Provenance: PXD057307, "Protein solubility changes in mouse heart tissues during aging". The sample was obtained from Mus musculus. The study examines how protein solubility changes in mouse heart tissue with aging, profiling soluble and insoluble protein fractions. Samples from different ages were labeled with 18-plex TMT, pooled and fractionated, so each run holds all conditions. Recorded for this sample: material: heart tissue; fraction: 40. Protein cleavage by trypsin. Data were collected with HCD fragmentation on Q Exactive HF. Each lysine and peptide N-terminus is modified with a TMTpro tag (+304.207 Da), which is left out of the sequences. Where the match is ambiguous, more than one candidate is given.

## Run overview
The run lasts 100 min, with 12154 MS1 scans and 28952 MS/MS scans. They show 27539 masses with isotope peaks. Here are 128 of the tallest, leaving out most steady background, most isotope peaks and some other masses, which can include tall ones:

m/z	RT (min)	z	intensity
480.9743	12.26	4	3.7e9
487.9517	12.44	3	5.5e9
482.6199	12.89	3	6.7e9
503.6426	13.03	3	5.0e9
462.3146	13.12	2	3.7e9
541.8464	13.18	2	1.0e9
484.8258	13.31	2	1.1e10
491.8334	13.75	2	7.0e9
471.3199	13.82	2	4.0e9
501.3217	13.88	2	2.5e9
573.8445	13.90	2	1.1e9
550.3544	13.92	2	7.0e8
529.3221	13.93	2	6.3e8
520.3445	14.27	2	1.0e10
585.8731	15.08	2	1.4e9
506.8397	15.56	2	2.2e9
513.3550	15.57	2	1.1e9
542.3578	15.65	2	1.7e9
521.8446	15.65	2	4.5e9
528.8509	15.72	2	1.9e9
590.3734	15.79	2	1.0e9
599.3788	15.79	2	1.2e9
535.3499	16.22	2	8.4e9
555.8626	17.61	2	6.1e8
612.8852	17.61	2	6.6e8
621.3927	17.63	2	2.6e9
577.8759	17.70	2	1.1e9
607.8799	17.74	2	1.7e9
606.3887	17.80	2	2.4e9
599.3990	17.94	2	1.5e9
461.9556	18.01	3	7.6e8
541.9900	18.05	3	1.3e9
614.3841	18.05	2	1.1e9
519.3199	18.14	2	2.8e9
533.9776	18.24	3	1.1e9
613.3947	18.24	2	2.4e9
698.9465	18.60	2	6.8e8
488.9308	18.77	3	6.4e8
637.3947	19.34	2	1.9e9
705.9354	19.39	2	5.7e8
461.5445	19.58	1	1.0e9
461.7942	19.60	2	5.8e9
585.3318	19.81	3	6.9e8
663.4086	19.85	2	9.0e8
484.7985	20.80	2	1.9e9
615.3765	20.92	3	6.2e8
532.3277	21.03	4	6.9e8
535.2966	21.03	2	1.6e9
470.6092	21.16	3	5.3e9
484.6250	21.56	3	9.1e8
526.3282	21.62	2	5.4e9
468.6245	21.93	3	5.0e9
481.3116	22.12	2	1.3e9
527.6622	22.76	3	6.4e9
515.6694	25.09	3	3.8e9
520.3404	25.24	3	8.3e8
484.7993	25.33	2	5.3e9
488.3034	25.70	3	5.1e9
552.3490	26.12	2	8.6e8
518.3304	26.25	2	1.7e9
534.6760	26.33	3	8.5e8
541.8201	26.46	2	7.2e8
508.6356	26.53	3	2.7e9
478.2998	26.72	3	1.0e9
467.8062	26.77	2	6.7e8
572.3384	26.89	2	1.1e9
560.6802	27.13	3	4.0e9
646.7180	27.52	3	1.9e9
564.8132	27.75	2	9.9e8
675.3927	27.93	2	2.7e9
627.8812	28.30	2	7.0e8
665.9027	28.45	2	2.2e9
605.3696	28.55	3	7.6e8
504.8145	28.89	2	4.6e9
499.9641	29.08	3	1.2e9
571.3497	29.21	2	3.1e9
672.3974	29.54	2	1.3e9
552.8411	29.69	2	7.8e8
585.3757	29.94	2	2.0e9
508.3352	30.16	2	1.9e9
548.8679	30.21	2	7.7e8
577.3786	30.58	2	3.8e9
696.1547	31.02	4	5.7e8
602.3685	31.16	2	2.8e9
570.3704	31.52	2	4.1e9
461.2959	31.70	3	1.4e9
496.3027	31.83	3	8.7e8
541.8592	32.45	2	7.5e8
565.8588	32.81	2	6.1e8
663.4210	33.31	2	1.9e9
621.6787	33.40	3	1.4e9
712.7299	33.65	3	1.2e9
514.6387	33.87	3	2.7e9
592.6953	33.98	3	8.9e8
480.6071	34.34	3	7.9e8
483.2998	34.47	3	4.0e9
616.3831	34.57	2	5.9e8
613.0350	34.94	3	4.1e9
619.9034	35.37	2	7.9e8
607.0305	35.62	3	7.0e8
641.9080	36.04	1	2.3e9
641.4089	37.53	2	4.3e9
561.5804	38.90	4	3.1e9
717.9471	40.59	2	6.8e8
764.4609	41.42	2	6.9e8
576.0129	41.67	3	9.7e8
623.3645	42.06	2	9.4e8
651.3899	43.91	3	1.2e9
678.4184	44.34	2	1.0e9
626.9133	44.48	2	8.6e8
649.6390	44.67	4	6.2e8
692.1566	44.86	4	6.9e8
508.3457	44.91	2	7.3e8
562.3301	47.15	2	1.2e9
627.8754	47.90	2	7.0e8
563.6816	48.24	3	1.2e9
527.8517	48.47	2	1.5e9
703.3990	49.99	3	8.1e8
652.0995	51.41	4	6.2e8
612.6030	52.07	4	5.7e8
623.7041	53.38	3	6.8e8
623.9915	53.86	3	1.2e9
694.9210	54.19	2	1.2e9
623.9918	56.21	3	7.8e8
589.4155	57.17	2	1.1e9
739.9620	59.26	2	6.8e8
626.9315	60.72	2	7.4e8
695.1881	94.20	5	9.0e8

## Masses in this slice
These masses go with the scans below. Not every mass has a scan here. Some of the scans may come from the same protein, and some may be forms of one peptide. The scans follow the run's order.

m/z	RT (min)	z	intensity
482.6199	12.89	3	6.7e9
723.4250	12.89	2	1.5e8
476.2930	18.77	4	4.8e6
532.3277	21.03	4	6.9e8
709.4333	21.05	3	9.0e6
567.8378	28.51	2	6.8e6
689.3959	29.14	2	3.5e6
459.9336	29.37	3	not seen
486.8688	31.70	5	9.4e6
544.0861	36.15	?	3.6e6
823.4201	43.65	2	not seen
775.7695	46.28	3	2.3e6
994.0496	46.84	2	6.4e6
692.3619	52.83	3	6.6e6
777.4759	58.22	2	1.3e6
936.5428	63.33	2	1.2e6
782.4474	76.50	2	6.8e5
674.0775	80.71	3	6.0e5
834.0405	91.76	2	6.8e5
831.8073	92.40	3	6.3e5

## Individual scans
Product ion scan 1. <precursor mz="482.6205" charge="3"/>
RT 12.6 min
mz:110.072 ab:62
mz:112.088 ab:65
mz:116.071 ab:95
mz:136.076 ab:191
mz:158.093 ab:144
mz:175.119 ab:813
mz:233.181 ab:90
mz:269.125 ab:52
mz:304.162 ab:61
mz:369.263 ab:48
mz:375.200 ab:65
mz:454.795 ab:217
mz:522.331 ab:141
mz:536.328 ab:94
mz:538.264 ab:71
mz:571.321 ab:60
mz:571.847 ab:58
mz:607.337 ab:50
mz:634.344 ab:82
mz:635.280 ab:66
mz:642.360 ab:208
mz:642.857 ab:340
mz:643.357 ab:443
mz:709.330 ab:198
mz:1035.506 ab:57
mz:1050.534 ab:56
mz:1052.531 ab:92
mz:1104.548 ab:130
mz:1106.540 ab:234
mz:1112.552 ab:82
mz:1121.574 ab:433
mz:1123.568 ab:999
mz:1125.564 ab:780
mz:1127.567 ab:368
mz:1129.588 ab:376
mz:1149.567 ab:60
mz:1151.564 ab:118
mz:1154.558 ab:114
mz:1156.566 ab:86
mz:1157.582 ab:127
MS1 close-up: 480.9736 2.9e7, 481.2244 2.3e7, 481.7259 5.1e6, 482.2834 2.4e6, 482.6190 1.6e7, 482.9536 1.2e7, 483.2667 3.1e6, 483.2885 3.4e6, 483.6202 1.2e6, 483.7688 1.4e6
Best candidate: KGNYAER
Estimated probability: 0.99
Alternative assignments: none in contention
Source protein: Histone H2A.J (H2aj, Q8R1M2) (or a close relative)
Annotated peaks:
y1 175.119
y2 304.162
y3 375.200
y4 538.264
y6 709.330
b1²⁺ 369.263
b3²⁺ 454.795
b4²⁺ 536.328
b5²⁺ 571.847
y1-NH3 158.093
y5-NH3 635.280
immonium R-NH3 112.088
immonium Y 136.076

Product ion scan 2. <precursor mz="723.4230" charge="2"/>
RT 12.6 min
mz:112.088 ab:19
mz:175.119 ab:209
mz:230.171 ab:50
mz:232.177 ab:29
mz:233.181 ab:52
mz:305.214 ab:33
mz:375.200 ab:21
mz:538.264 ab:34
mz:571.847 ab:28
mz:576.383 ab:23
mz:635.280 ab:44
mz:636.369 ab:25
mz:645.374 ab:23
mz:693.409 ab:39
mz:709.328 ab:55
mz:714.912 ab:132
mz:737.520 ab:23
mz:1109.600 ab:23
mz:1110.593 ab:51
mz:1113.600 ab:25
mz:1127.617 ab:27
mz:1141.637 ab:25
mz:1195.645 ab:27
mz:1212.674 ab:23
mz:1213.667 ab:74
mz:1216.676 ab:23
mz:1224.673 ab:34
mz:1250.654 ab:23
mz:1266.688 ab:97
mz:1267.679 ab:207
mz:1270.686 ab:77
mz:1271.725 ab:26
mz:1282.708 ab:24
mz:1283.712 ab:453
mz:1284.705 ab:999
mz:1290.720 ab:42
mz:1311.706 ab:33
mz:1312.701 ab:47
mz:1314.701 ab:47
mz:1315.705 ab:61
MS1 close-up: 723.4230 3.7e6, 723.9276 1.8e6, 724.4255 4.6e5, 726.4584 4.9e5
Same neutral mass as scan 1, at another charge and at about the same time. Recurring here: that scan's b5²⁺, y1, y3, y4 and y6.
Best candidate: KGNYAER
Estimated probability: 0.99
Alternative assignments: none in contention
Source protein: Histone H2A.J (H2aj, Q8R1M2) (or a close relative)
Annotated peaks:
y1 175.119
y3 375.200
y4 538.264
y6 709.328
b1 737.520
b5²⁺ 571.847
b6 1271.725
b6²⁺ 636.369
y5-NH3 635.280
prec-NH3²⁺ 714.912
immonium R-NH3 112.088
intact tag 305.214

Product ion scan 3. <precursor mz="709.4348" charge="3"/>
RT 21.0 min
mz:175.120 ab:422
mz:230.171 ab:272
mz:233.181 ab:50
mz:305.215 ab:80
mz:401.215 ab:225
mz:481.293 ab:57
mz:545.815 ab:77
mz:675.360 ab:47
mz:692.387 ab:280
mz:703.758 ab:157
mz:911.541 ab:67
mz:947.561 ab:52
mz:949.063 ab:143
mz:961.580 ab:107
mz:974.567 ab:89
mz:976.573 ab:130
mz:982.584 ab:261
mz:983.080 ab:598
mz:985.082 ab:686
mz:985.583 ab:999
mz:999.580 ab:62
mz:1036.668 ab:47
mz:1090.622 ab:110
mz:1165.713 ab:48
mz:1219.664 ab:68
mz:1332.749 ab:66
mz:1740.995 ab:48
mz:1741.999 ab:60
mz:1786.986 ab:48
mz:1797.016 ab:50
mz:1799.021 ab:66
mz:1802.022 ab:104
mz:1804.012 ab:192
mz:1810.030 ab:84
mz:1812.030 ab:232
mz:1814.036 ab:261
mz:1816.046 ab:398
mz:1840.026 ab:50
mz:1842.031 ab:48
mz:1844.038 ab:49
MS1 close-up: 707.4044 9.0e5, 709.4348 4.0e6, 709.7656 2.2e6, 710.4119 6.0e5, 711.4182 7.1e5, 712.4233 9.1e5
Best candidate: GKLEEQKPER
Estimated probability: 0.99
Alternative assignments: none in contention
Source protein: Translationally-controlled tumor protein (Tpt1, P63028)
Annotated peaks:
y1 175.120
y3 401.215
y5 961.580
y5²⁺ 481.293
y6 1090.622
y6²⁺ 545.815
y7 1219.664
y8 1332.749
b4 1036.668
b5 1165.713
prec-NH3³⁺ 703.758
intact tag 305.215

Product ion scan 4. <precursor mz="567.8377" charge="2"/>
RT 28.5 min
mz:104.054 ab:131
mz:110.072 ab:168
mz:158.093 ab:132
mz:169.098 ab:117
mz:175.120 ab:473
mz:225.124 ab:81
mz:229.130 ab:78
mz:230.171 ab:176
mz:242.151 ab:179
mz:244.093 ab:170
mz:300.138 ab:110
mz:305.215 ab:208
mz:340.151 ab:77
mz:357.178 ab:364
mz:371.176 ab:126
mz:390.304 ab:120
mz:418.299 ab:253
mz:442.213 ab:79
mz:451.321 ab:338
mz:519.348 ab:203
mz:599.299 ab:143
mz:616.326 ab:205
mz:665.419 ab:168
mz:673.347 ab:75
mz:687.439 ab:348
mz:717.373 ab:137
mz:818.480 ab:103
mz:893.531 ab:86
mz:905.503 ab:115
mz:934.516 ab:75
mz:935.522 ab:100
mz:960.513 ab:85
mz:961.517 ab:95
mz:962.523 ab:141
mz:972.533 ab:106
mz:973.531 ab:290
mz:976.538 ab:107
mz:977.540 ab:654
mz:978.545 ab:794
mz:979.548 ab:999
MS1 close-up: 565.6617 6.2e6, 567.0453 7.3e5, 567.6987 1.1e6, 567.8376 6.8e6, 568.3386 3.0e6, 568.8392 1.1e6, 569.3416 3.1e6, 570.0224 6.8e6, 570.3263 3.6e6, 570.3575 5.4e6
Best candidate: ITPAMAAR
Estimated probability: 0.99
Alternative assignments: none in contention
Source protein: E3 ubiquitin-protein ligase HUWE1 (Huwe1, Q7TMY8)
Annotated peaks:
y1 175.120
y6 616.326
y7 717.373
b1 418.299
b2 519.348
b4 687.439
b5 818.480
y1-NH3 158.093
y2-NH3 229.130
y6-NH3 599.299
a1 390.304
internal PAM 300.138
internal PAMA 371.176
internal PAMAA 442.213
immonium M 104.054
intact tag 305.215

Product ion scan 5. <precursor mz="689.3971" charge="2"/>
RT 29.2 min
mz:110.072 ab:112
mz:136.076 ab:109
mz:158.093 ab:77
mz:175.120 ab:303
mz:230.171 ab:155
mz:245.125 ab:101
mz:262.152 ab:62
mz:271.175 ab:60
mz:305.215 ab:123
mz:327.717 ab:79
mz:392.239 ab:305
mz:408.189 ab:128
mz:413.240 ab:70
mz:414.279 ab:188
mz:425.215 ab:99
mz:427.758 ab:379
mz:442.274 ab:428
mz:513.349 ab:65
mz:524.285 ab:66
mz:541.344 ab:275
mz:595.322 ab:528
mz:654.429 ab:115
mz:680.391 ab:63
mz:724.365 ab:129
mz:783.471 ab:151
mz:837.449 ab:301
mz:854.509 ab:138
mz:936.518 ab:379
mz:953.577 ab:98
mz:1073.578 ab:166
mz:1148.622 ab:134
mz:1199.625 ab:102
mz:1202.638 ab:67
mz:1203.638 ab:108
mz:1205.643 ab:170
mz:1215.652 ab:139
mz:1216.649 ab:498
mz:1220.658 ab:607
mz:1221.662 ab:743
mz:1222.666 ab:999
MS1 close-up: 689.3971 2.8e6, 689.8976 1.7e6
Best candidate: HVIEAVYSR
Estimated probability: 0.99
Alternative assignments: none in contention
Source protein: Protein phosphatase 1B (Ppm1b, P36993)
Annotated peaks:
y1 175.120
y2 262.152
y3 425.215
y4 524.285
y5 595.322
y6 724.365
y7 837.449
y8 936.518
b1 442.274
b2 541.344
b3 654.429
b4 783.471
b4²⁺ 392.239
b5 854.509
b5²⁺ 427.758
b6 953.577
y1-NH3 158.093
y2-NH3 245.125
y3-NH3 408.189
a1 414.279
a2 513.349
prec-H2O²⁺ 680.391
internal VIEA 413.240
immonium H 110.072
immonium Y 136.076
intact tag 305.215

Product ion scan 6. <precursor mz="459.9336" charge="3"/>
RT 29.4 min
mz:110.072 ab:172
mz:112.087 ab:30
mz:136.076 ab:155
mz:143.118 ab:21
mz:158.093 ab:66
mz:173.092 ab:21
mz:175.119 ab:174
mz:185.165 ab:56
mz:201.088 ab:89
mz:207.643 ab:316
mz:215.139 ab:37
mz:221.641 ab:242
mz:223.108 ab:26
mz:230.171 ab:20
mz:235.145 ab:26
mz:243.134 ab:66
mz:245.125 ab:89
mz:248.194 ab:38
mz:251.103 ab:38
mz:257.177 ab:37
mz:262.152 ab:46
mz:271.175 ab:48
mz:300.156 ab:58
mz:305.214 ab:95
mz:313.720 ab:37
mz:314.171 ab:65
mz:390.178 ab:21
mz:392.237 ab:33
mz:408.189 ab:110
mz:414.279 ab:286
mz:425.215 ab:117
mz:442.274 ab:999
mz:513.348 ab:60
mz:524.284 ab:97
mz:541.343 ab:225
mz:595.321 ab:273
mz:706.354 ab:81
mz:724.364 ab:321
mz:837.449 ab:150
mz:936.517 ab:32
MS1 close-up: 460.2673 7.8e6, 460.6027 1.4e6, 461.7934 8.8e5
Same neutral mass as scan 5, in a different charge state and at about the same time. Recurring here: that scan's y1, y2, y3, y4, y5, y6, y7 and y8.
Best candidate: HVIEAVYSR
Estimated probability: 0.99
Alternative assignments: none in contention
Source protein: Protein phosphatase 1B (Ppm1b, P36993)
Annotated peaks:
y1 175.119
y2 262.152
y3 425.215
y4 524.284
y5 595.321
y6 724.364
y7 837.449
y8 936.517
b1 442.274
b1²⁺ 221.641
b2 541.343
b2²⁺ 271.175
b4²⁺ 392.237
y1-NH3 158.093
y2-NH3 245.125
y3-NH3 408.189
y6-H2O 706.354
a1 414.279
a2 513.348
internal EA-CO 173.092
internal EA 201.088
internal IE-CO 215.139
internal YS-CO 223.108
internal IE 243.134
internal YS 251.103
internal EAV 300.156
internal IEA 314.171
immonium H 110.072
immonium R-NH3 112.087
immonium Y 136.076
intact tag 305.214

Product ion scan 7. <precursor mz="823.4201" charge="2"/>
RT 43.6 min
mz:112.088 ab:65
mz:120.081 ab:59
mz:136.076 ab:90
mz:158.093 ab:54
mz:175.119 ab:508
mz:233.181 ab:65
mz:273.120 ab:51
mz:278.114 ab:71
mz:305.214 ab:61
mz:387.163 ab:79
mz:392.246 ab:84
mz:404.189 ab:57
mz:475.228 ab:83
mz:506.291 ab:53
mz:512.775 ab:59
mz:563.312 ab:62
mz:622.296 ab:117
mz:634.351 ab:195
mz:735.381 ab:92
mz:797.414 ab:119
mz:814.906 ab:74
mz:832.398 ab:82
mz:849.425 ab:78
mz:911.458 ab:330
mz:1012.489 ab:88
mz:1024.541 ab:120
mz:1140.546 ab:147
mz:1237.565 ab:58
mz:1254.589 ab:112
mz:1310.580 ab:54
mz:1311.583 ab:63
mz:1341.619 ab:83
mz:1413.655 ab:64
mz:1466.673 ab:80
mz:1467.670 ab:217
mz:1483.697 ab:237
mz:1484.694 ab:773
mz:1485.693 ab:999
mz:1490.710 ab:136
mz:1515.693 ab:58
Best candidate: SNGAYNIFANDR
Estimated probability: 0.99
Alternative assignments: none in contention
Source protein: Nidogen-1 (Nid1, P10493)
Annotated peaks:
y1 175.119
y3 404.189
y4 475.228
y5 622.296
y6 735.381
y7 849.425
y8 1012.489
y10 1140.546
y11 1254.589
b1 392.246
b2 506.291
b3 563.312
b4 634.351
b5 797.414
b6 911.458
b7 1024.541
y1-NH3 158.093
y2-NH3 273.120
y3-NH3 387.163
y7-NH3 832.398
y11-NH3 1237.565
prec-NH3²⁺ 814.906
internal YN 278.114
immonium R-NH3 112.088
immonium F 120.081
immonium Y 136.076
intact tag 305.214

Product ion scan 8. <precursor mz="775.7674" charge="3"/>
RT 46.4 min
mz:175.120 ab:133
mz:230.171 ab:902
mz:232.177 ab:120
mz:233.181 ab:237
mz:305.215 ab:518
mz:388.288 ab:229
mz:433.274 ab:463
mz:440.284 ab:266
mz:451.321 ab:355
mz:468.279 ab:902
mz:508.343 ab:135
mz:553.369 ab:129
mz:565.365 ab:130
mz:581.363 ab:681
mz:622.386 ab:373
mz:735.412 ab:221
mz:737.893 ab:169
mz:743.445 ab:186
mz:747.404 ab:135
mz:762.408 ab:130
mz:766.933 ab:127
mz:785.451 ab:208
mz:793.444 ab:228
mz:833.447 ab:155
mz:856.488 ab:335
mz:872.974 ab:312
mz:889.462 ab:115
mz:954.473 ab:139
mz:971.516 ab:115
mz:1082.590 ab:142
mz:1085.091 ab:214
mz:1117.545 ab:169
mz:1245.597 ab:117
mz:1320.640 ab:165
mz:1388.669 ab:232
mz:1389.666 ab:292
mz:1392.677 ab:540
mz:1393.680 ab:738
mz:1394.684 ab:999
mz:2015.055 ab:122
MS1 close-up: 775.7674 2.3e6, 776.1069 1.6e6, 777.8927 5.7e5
Best candidate: YLPDEKDAYGNK
Estimated probability: 0.90
Alternative assignments: none in contention
Source protein: Proto-oncogene c-Rel (Rel, P15307)
Annotated peaks:
y1 451.321
y2 565.365
y3 622.386
y4 785.451
y5 856.488
y6 971.516
y8²⁺ 766.933
y10²⁺ 872.974
b1 468.279
b2 581.363
b4 793.444
b7²⁺ 735.412
a1 440.284
a2 553.369
internal PDEKD 889.462
intact tag 305.215

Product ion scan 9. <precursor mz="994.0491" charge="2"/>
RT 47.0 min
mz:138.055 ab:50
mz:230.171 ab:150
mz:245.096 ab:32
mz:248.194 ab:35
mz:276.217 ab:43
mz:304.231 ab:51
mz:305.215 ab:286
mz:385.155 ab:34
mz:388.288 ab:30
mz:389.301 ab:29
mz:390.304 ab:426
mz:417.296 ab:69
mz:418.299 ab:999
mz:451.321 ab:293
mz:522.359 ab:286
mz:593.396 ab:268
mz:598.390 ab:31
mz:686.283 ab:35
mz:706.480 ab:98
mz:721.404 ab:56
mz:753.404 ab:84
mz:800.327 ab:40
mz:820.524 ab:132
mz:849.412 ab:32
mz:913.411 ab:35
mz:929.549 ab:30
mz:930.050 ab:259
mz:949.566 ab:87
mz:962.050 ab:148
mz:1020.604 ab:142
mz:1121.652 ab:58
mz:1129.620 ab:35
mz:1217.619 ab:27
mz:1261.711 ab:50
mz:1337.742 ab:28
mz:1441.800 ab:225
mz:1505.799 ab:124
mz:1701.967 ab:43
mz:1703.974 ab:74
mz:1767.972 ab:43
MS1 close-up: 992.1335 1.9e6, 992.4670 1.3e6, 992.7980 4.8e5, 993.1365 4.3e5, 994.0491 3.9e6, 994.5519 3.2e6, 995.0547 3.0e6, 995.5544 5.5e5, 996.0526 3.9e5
Best candidate: LPM[+15.9949]GM[+15.9949]TAENLAAK
Estimated probability: 0.99
Alternative assignments: none in contention
Source protein: 3-ketoacyl-CoA thiolase, mitochondrial (Acaa2, Q8BWT1)
Annotated peaks:
y1 451.321
y2 522.359
y3 593.396
y4 706.480
y5 820.524
y6 949.566
y7 1020.604
y8 1121.652
b1 418.299
y10-CH4SO 1261.711
y12-CH4SO 1505.799
b3-CH4SO 598.390
b9-CH4SO 1217.619
a1 390.304
prec-CH4SO²⁺ 962.050
internal PM[+15.9949] 245.096
intact tag 305.215

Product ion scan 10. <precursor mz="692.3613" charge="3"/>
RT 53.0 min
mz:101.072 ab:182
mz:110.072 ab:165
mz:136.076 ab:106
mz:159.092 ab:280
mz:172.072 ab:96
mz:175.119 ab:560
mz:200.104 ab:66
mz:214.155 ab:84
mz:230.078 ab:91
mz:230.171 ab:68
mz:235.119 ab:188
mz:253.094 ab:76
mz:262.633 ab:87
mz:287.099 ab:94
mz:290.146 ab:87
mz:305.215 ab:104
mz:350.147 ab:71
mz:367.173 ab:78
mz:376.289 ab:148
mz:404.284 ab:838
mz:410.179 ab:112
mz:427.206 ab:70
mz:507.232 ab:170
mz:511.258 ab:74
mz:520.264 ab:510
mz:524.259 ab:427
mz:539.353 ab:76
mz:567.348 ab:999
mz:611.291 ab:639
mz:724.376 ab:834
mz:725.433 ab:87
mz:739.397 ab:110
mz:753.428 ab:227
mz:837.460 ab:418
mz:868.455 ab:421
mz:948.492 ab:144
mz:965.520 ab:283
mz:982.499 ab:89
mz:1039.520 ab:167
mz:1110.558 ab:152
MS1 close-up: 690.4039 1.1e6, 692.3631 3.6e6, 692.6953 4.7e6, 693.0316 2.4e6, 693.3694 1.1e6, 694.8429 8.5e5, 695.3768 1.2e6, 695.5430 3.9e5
Best candidate: VYWDNGAQIISPHDR
Estimated probability: 0.99
Alternative assignments: none in contention
Source protein: Phosphopentomutase (Pgm2, Q7TSV4)
Annotated peaks:
y1 175.119
y2 290.146
y3 427.206
y4 524.259
y4²⁺ 262.633
y5 611.291
y6 724.376
y7 837.460
y8 965.520
b1 404.284
b2 567.348
b3 753.428
b4 868.455
b5 982.499
b6 1039.520
b7 1110.558
y3-NH3 410.179
y4-NH3 507.232
y8-NH3 948.492
a1 376.289
a2 539.353
a3 725.433
internal NG 172.072
internal AQ 200.104
internal DN 230.078
internal PH 235.119
internal HD 253.094
internal DNG 287.099
internal PHD 350.147
immonium Q 101.072
immonium H 110.072
immonium Y 136.076
immonium W 159.092
intact tag 305.215

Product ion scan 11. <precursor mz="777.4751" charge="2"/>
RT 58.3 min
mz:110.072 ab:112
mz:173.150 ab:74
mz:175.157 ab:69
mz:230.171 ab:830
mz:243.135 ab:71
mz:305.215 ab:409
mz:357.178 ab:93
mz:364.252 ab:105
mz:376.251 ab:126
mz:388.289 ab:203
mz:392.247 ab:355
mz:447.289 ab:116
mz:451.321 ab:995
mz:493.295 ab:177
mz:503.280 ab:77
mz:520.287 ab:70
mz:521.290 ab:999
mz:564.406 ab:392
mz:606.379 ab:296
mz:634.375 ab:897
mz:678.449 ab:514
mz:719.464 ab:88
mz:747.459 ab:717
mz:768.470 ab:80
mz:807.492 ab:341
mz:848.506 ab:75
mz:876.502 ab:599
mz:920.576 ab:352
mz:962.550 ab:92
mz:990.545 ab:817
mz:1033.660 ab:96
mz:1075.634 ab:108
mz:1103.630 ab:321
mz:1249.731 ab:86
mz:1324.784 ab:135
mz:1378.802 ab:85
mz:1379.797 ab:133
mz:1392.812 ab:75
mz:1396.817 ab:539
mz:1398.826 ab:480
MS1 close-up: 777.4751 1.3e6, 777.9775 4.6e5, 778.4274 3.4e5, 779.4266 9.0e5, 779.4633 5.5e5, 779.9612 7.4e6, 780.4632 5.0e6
Best candidate: SEILENIK
Estimated probability: 0.99
Alternative assignments: none in contention
Source protein: Early endosome antigen 1 (Eea1, Q8BL66)
Annotated peaks:
y1 451.321
y2 564.406
y3 678.449
y4 807.492
y5 920.576
y6 1033.660
b1 392.247
b2 521.290
b3 634.375
b4 747.459
b5 876.502
b6 990.545
b7 1103.630
b2-H2O 503.280
a1 364.252
a2 493.295
a3 606.379
a4 719.464
a5 848.506
a6 962.550
a7 1075.634
prec-H2O²⁺ 768.470
internal EI 243.135
internal LEN 357.178
intact tag 305.215

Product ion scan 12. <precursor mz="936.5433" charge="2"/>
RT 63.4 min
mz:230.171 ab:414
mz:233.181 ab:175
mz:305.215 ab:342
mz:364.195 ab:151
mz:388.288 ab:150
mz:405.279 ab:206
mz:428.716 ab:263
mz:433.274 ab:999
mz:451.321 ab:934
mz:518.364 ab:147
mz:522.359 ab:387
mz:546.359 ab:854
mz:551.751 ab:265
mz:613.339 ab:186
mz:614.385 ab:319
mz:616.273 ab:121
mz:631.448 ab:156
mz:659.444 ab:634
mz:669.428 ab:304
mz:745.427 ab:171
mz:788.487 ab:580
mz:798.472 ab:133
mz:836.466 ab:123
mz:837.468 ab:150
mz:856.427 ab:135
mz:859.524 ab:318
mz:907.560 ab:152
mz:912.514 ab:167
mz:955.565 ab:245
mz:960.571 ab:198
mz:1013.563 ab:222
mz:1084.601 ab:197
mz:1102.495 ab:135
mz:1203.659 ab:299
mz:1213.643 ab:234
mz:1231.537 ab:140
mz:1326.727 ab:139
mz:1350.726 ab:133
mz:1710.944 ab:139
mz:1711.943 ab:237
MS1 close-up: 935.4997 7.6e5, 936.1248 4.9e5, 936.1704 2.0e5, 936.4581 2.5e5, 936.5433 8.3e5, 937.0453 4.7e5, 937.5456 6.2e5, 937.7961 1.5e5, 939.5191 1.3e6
Best candidate: QLIEATNEFAK
Estimated probability: 0.99
Alternative assignments: none in contention
Source protein: Coiled-coil domain-containing protein 90B, mitochondrial (Ccdc90b, Q8C3X2)
Annotated peaks:
y1 451.321
y2 522.359
y3 669.428
y4 798.472
y5 912.514
y6 1013.563
y7 1084.601
y8 1213.643
y9 1326.727
b1 433.274
b2 546.359
b3 659.444
b4 788.487
b5 859.524
b6 960.571
b8 1203.659
b9 1350.726
a1 405.279
a2 518.364
a3 631.448
intact tag 305.215

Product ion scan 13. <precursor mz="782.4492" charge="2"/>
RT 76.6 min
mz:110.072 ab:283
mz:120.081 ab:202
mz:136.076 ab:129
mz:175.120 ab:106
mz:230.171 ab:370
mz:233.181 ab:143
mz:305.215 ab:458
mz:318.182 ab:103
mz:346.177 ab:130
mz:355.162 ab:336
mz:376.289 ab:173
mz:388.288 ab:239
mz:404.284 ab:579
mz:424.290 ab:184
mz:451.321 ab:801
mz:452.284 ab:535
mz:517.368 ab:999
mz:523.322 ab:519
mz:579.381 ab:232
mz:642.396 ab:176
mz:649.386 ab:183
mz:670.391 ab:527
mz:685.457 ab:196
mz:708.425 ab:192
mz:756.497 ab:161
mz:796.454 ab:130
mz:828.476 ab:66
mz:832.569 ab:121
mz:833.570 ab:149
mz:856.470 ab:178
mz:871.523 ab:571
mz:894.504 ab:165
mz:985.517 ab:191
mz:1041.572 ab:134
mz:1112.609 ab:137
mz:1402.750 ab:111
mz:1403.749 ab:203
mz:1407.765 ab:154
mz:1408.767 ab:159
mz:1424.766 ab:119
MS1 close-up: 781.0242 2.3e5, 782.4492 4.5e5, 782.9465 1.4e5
Best candidate: FAFWEQK
Estimated probability: 0.99
Alternative assignments: none in contention
Source protein: Unconventional myosin-XVIIIa (Myo18a, A0A4Y5WWJ7)
Annotated peaks:
y1 451.321
y2 579.381
y3 708.425
y4 894.504
y5 1041.572
y6 1112.609
b1 452.284
b2 523.322
b3 670.391
b4 856.470
b5 985.517
a1 424.290
a3 642.396
a4 828.476
immonium F 120.081
intact tag 305.215

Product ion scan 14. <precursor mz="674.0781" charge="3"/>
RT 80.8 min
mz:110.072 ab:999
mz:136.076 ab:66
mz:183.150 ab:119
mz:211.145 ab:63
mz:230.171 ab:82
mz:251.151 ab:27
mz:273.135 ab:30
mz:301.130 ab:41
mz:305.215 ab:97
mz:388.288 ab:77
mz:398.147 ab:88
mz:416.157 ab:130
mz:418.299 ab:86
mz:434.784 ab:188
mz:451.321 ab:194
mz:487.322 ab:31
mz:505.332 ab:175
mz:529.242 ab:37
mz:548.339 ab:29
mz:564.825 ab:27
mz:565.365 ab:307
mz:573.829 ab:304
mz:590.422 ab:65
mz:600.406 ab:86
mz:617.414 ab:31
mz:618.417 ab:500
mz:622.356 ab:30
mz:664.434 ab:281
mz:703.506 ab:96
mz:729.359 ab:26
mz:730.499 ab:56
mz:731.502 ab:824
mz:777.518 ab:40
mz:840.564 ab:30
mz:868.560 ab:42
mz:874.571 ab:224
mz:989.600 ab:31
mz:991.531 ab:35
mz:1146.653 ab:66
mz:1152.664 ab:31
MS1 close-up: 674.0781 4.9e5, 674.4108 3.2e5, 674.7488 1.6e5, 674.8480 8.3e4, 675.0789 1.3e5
Best candidate: LSLLHYDPIVNK
Estimated probability: 0.99
Alternative assignments: none in contention
Source protein: Large ribosomal subunit protein bL33m (Mrpl33, Q9CQP0)
Annotated peaks:
y1 451.321
y2 565.365
y3 664.434
y4 777.518
y5 874.571
y6 989.600
y7 1152.664
b1 418.299
b2 505.332
b3 618.417
b4 731.502
b5 868.560
b5²⁺ 434.784
b7 1146.653
b7²⁺ 573.829
b8²⁺ 622.356
y2-NH3 548.339
b2-H2O 487.322
b3-H2O 600.406
b7-H2O²⁺ 564.825
a3 590.422
a4 703.506
a5 840.564
internal PI-CO 183.150
internal PI 211.145
internal LH 251.151
internal HY-CO 273.135
internal HY 301.130
internal HYD 416.157
internal LHYD 529.242
immonium H 110.072
immonium Y 136.076
intact tag 305.215

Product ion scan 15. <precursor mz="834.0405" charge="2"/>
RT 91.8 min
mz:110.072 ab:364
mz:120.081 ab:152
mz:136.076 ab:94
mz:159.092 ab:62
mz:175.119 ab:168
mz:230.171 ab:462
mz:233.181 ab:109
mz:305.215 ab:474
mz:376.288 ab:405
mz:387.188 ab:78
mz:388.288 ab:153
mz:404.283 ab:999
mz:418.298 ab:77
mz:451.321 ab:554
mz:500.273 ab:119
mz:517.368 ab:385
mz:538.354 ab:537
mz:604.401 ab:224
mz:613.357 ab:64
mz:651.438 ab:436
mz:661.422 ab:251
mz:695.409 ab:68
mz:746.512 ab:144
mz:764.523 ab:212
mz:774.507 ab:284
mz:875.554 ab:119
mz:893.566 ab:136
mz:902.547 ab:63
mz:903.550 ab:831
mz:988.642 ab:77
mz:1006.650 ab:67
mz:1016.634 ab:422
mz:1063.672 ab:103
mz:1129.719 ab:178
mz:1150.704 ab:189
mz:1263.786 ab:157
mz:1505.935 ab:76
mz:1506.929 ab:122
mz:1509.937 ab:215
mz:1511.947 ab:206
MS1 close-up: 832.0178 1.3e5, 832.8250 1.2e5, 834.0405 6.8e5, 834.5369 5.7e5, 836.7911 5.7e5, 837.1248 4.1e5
Best candidate: VLSGLEILSK
Estimated probability: 0.99
Alternative assignments: none in contention
Source protein: Phosphatidylinositol 3,4,5-trisphosphate 5-phosphatase 2 (Inppl1, Q6P549)
Annotated peaks:
y1 451.321
y2 538.354
y3 651.438
y4 764.523
y5 893.566
y6 1006.650
y7 1063.672
y8 1150.704
y9 1263.786
b1 404.283
b2 517.368
b3 604.401
b4 661.422
b5 774.507
b6 903.550
b7 1016.634
b8 1129.719
y4-H2O 746.512
y5-H2O 875.554
y6-H2O 988.642
a1 376.288
internal SGLE 387.188
intact tag 305.215

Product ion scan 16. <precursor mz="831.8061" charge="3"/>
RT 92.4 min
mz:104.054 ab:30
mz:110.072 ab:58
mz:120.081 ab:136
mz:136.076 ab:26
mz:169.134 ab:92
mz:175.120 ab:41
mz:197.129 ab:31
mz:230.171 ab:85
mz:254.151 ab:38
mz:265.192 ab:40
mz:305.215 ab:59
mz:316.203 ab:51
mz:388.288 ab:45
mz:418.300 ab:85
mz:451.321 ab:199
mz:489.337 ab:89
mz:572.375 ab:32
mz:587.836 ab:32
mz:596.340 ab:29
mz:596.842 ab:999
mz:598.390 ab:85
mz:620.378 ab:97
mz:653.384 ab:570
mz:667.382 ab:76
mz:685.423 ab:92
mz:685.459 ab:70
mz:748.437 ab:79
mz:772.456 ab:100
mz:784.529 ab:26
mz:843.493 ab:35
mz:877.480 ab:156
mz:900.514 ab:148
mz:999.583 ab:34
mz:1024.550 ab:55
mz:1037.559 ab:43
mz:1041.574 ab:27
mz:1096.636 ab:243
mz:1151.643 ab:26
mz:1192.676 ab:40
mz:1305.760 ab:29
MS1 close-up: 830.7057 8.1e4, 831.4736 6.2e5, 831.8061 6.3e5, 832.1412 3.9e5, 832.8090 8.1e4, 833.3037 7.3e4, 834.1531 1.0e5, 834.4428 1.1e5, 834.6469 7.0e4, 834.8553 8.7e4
Best candidate: LAMQEFM[+15.9949]ILPVGASSFK
Estimated probability: 0.90
Alternative assignments: none in contention
Source protein: Beta-enolase (Eno3, P21550)
Annotated peaks:
y1 451.321
y2 598.390
y3 685.423
y4 772.456
y5 843.493
y6 900.514
y7 999.583
y8 1096.636
b1 418.300
b2 489.337
b3 620.378
b4 748.437
b5 877.480
b6 1024.550
internal PV-CO 169.134
internal PV 197.129
internal PVG 254.151
immonium M 104.054
immonium F 120.081
intact tag 305.215

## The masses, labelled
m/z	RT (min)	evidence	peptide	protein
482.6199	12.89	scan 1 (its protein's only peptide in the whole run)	KGNYAER	H2aj (or a close relative) (rests on one peptide)
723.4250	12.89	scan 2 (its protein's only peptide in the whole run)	KGNYAER	H2aj (or a close relative) (rests on one peptide)
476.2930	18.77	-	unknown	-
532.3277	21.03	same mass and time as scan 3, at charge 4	GKLEEQKPER	Tpt1
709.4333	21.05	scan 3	GKLEEQKPER	Tpt1
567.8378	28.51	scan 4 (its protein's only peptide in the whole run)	ITPAMAAR	Huwe1 (rests on one peptide)
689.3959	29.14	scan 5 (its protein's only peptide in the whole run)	HVIEAVYSR	Ppm1b (rests on one peptide)
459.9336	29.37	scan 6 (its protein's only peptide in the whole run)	HVIEAVYSR	Ppm1b (rests on one peptide)
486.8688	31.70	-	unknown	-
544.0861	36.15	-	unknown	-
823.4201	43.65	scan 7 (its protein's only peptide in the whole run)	SNGAYNIFANDR	Nid1 (rests on one peptide)
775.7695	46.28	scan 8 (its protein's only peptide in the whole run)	YLPDEKDAYGNK	Rel (rests on one peptide)
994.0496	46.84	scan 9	LPM[+15.9949]GM[+15.9949]TAENLAAK	Acaa2
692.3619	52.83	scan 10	VYWDNGAQIISPHDR	Pgm2
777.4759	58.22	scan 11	SEILENIK	Eea1
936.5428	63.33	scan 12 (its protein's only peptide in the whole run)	QLIEATNEFAK	Ccdc90b (rests on one peptide)
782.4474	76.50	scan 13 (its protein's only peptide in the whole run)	FAFWEQK	Myo18a (rests on one peptide)
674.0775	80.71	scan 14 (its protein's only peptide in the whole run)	LSLLHYDPIVNK	Mrpl33 (rests on one peptide)
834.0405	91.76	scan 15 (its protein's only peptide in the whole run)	VLSGLEILSK	Inppl1 (rests on one peptide)
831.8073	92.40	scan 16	LAMQEFM[+15.9949]ILPVGASSFK	Eno3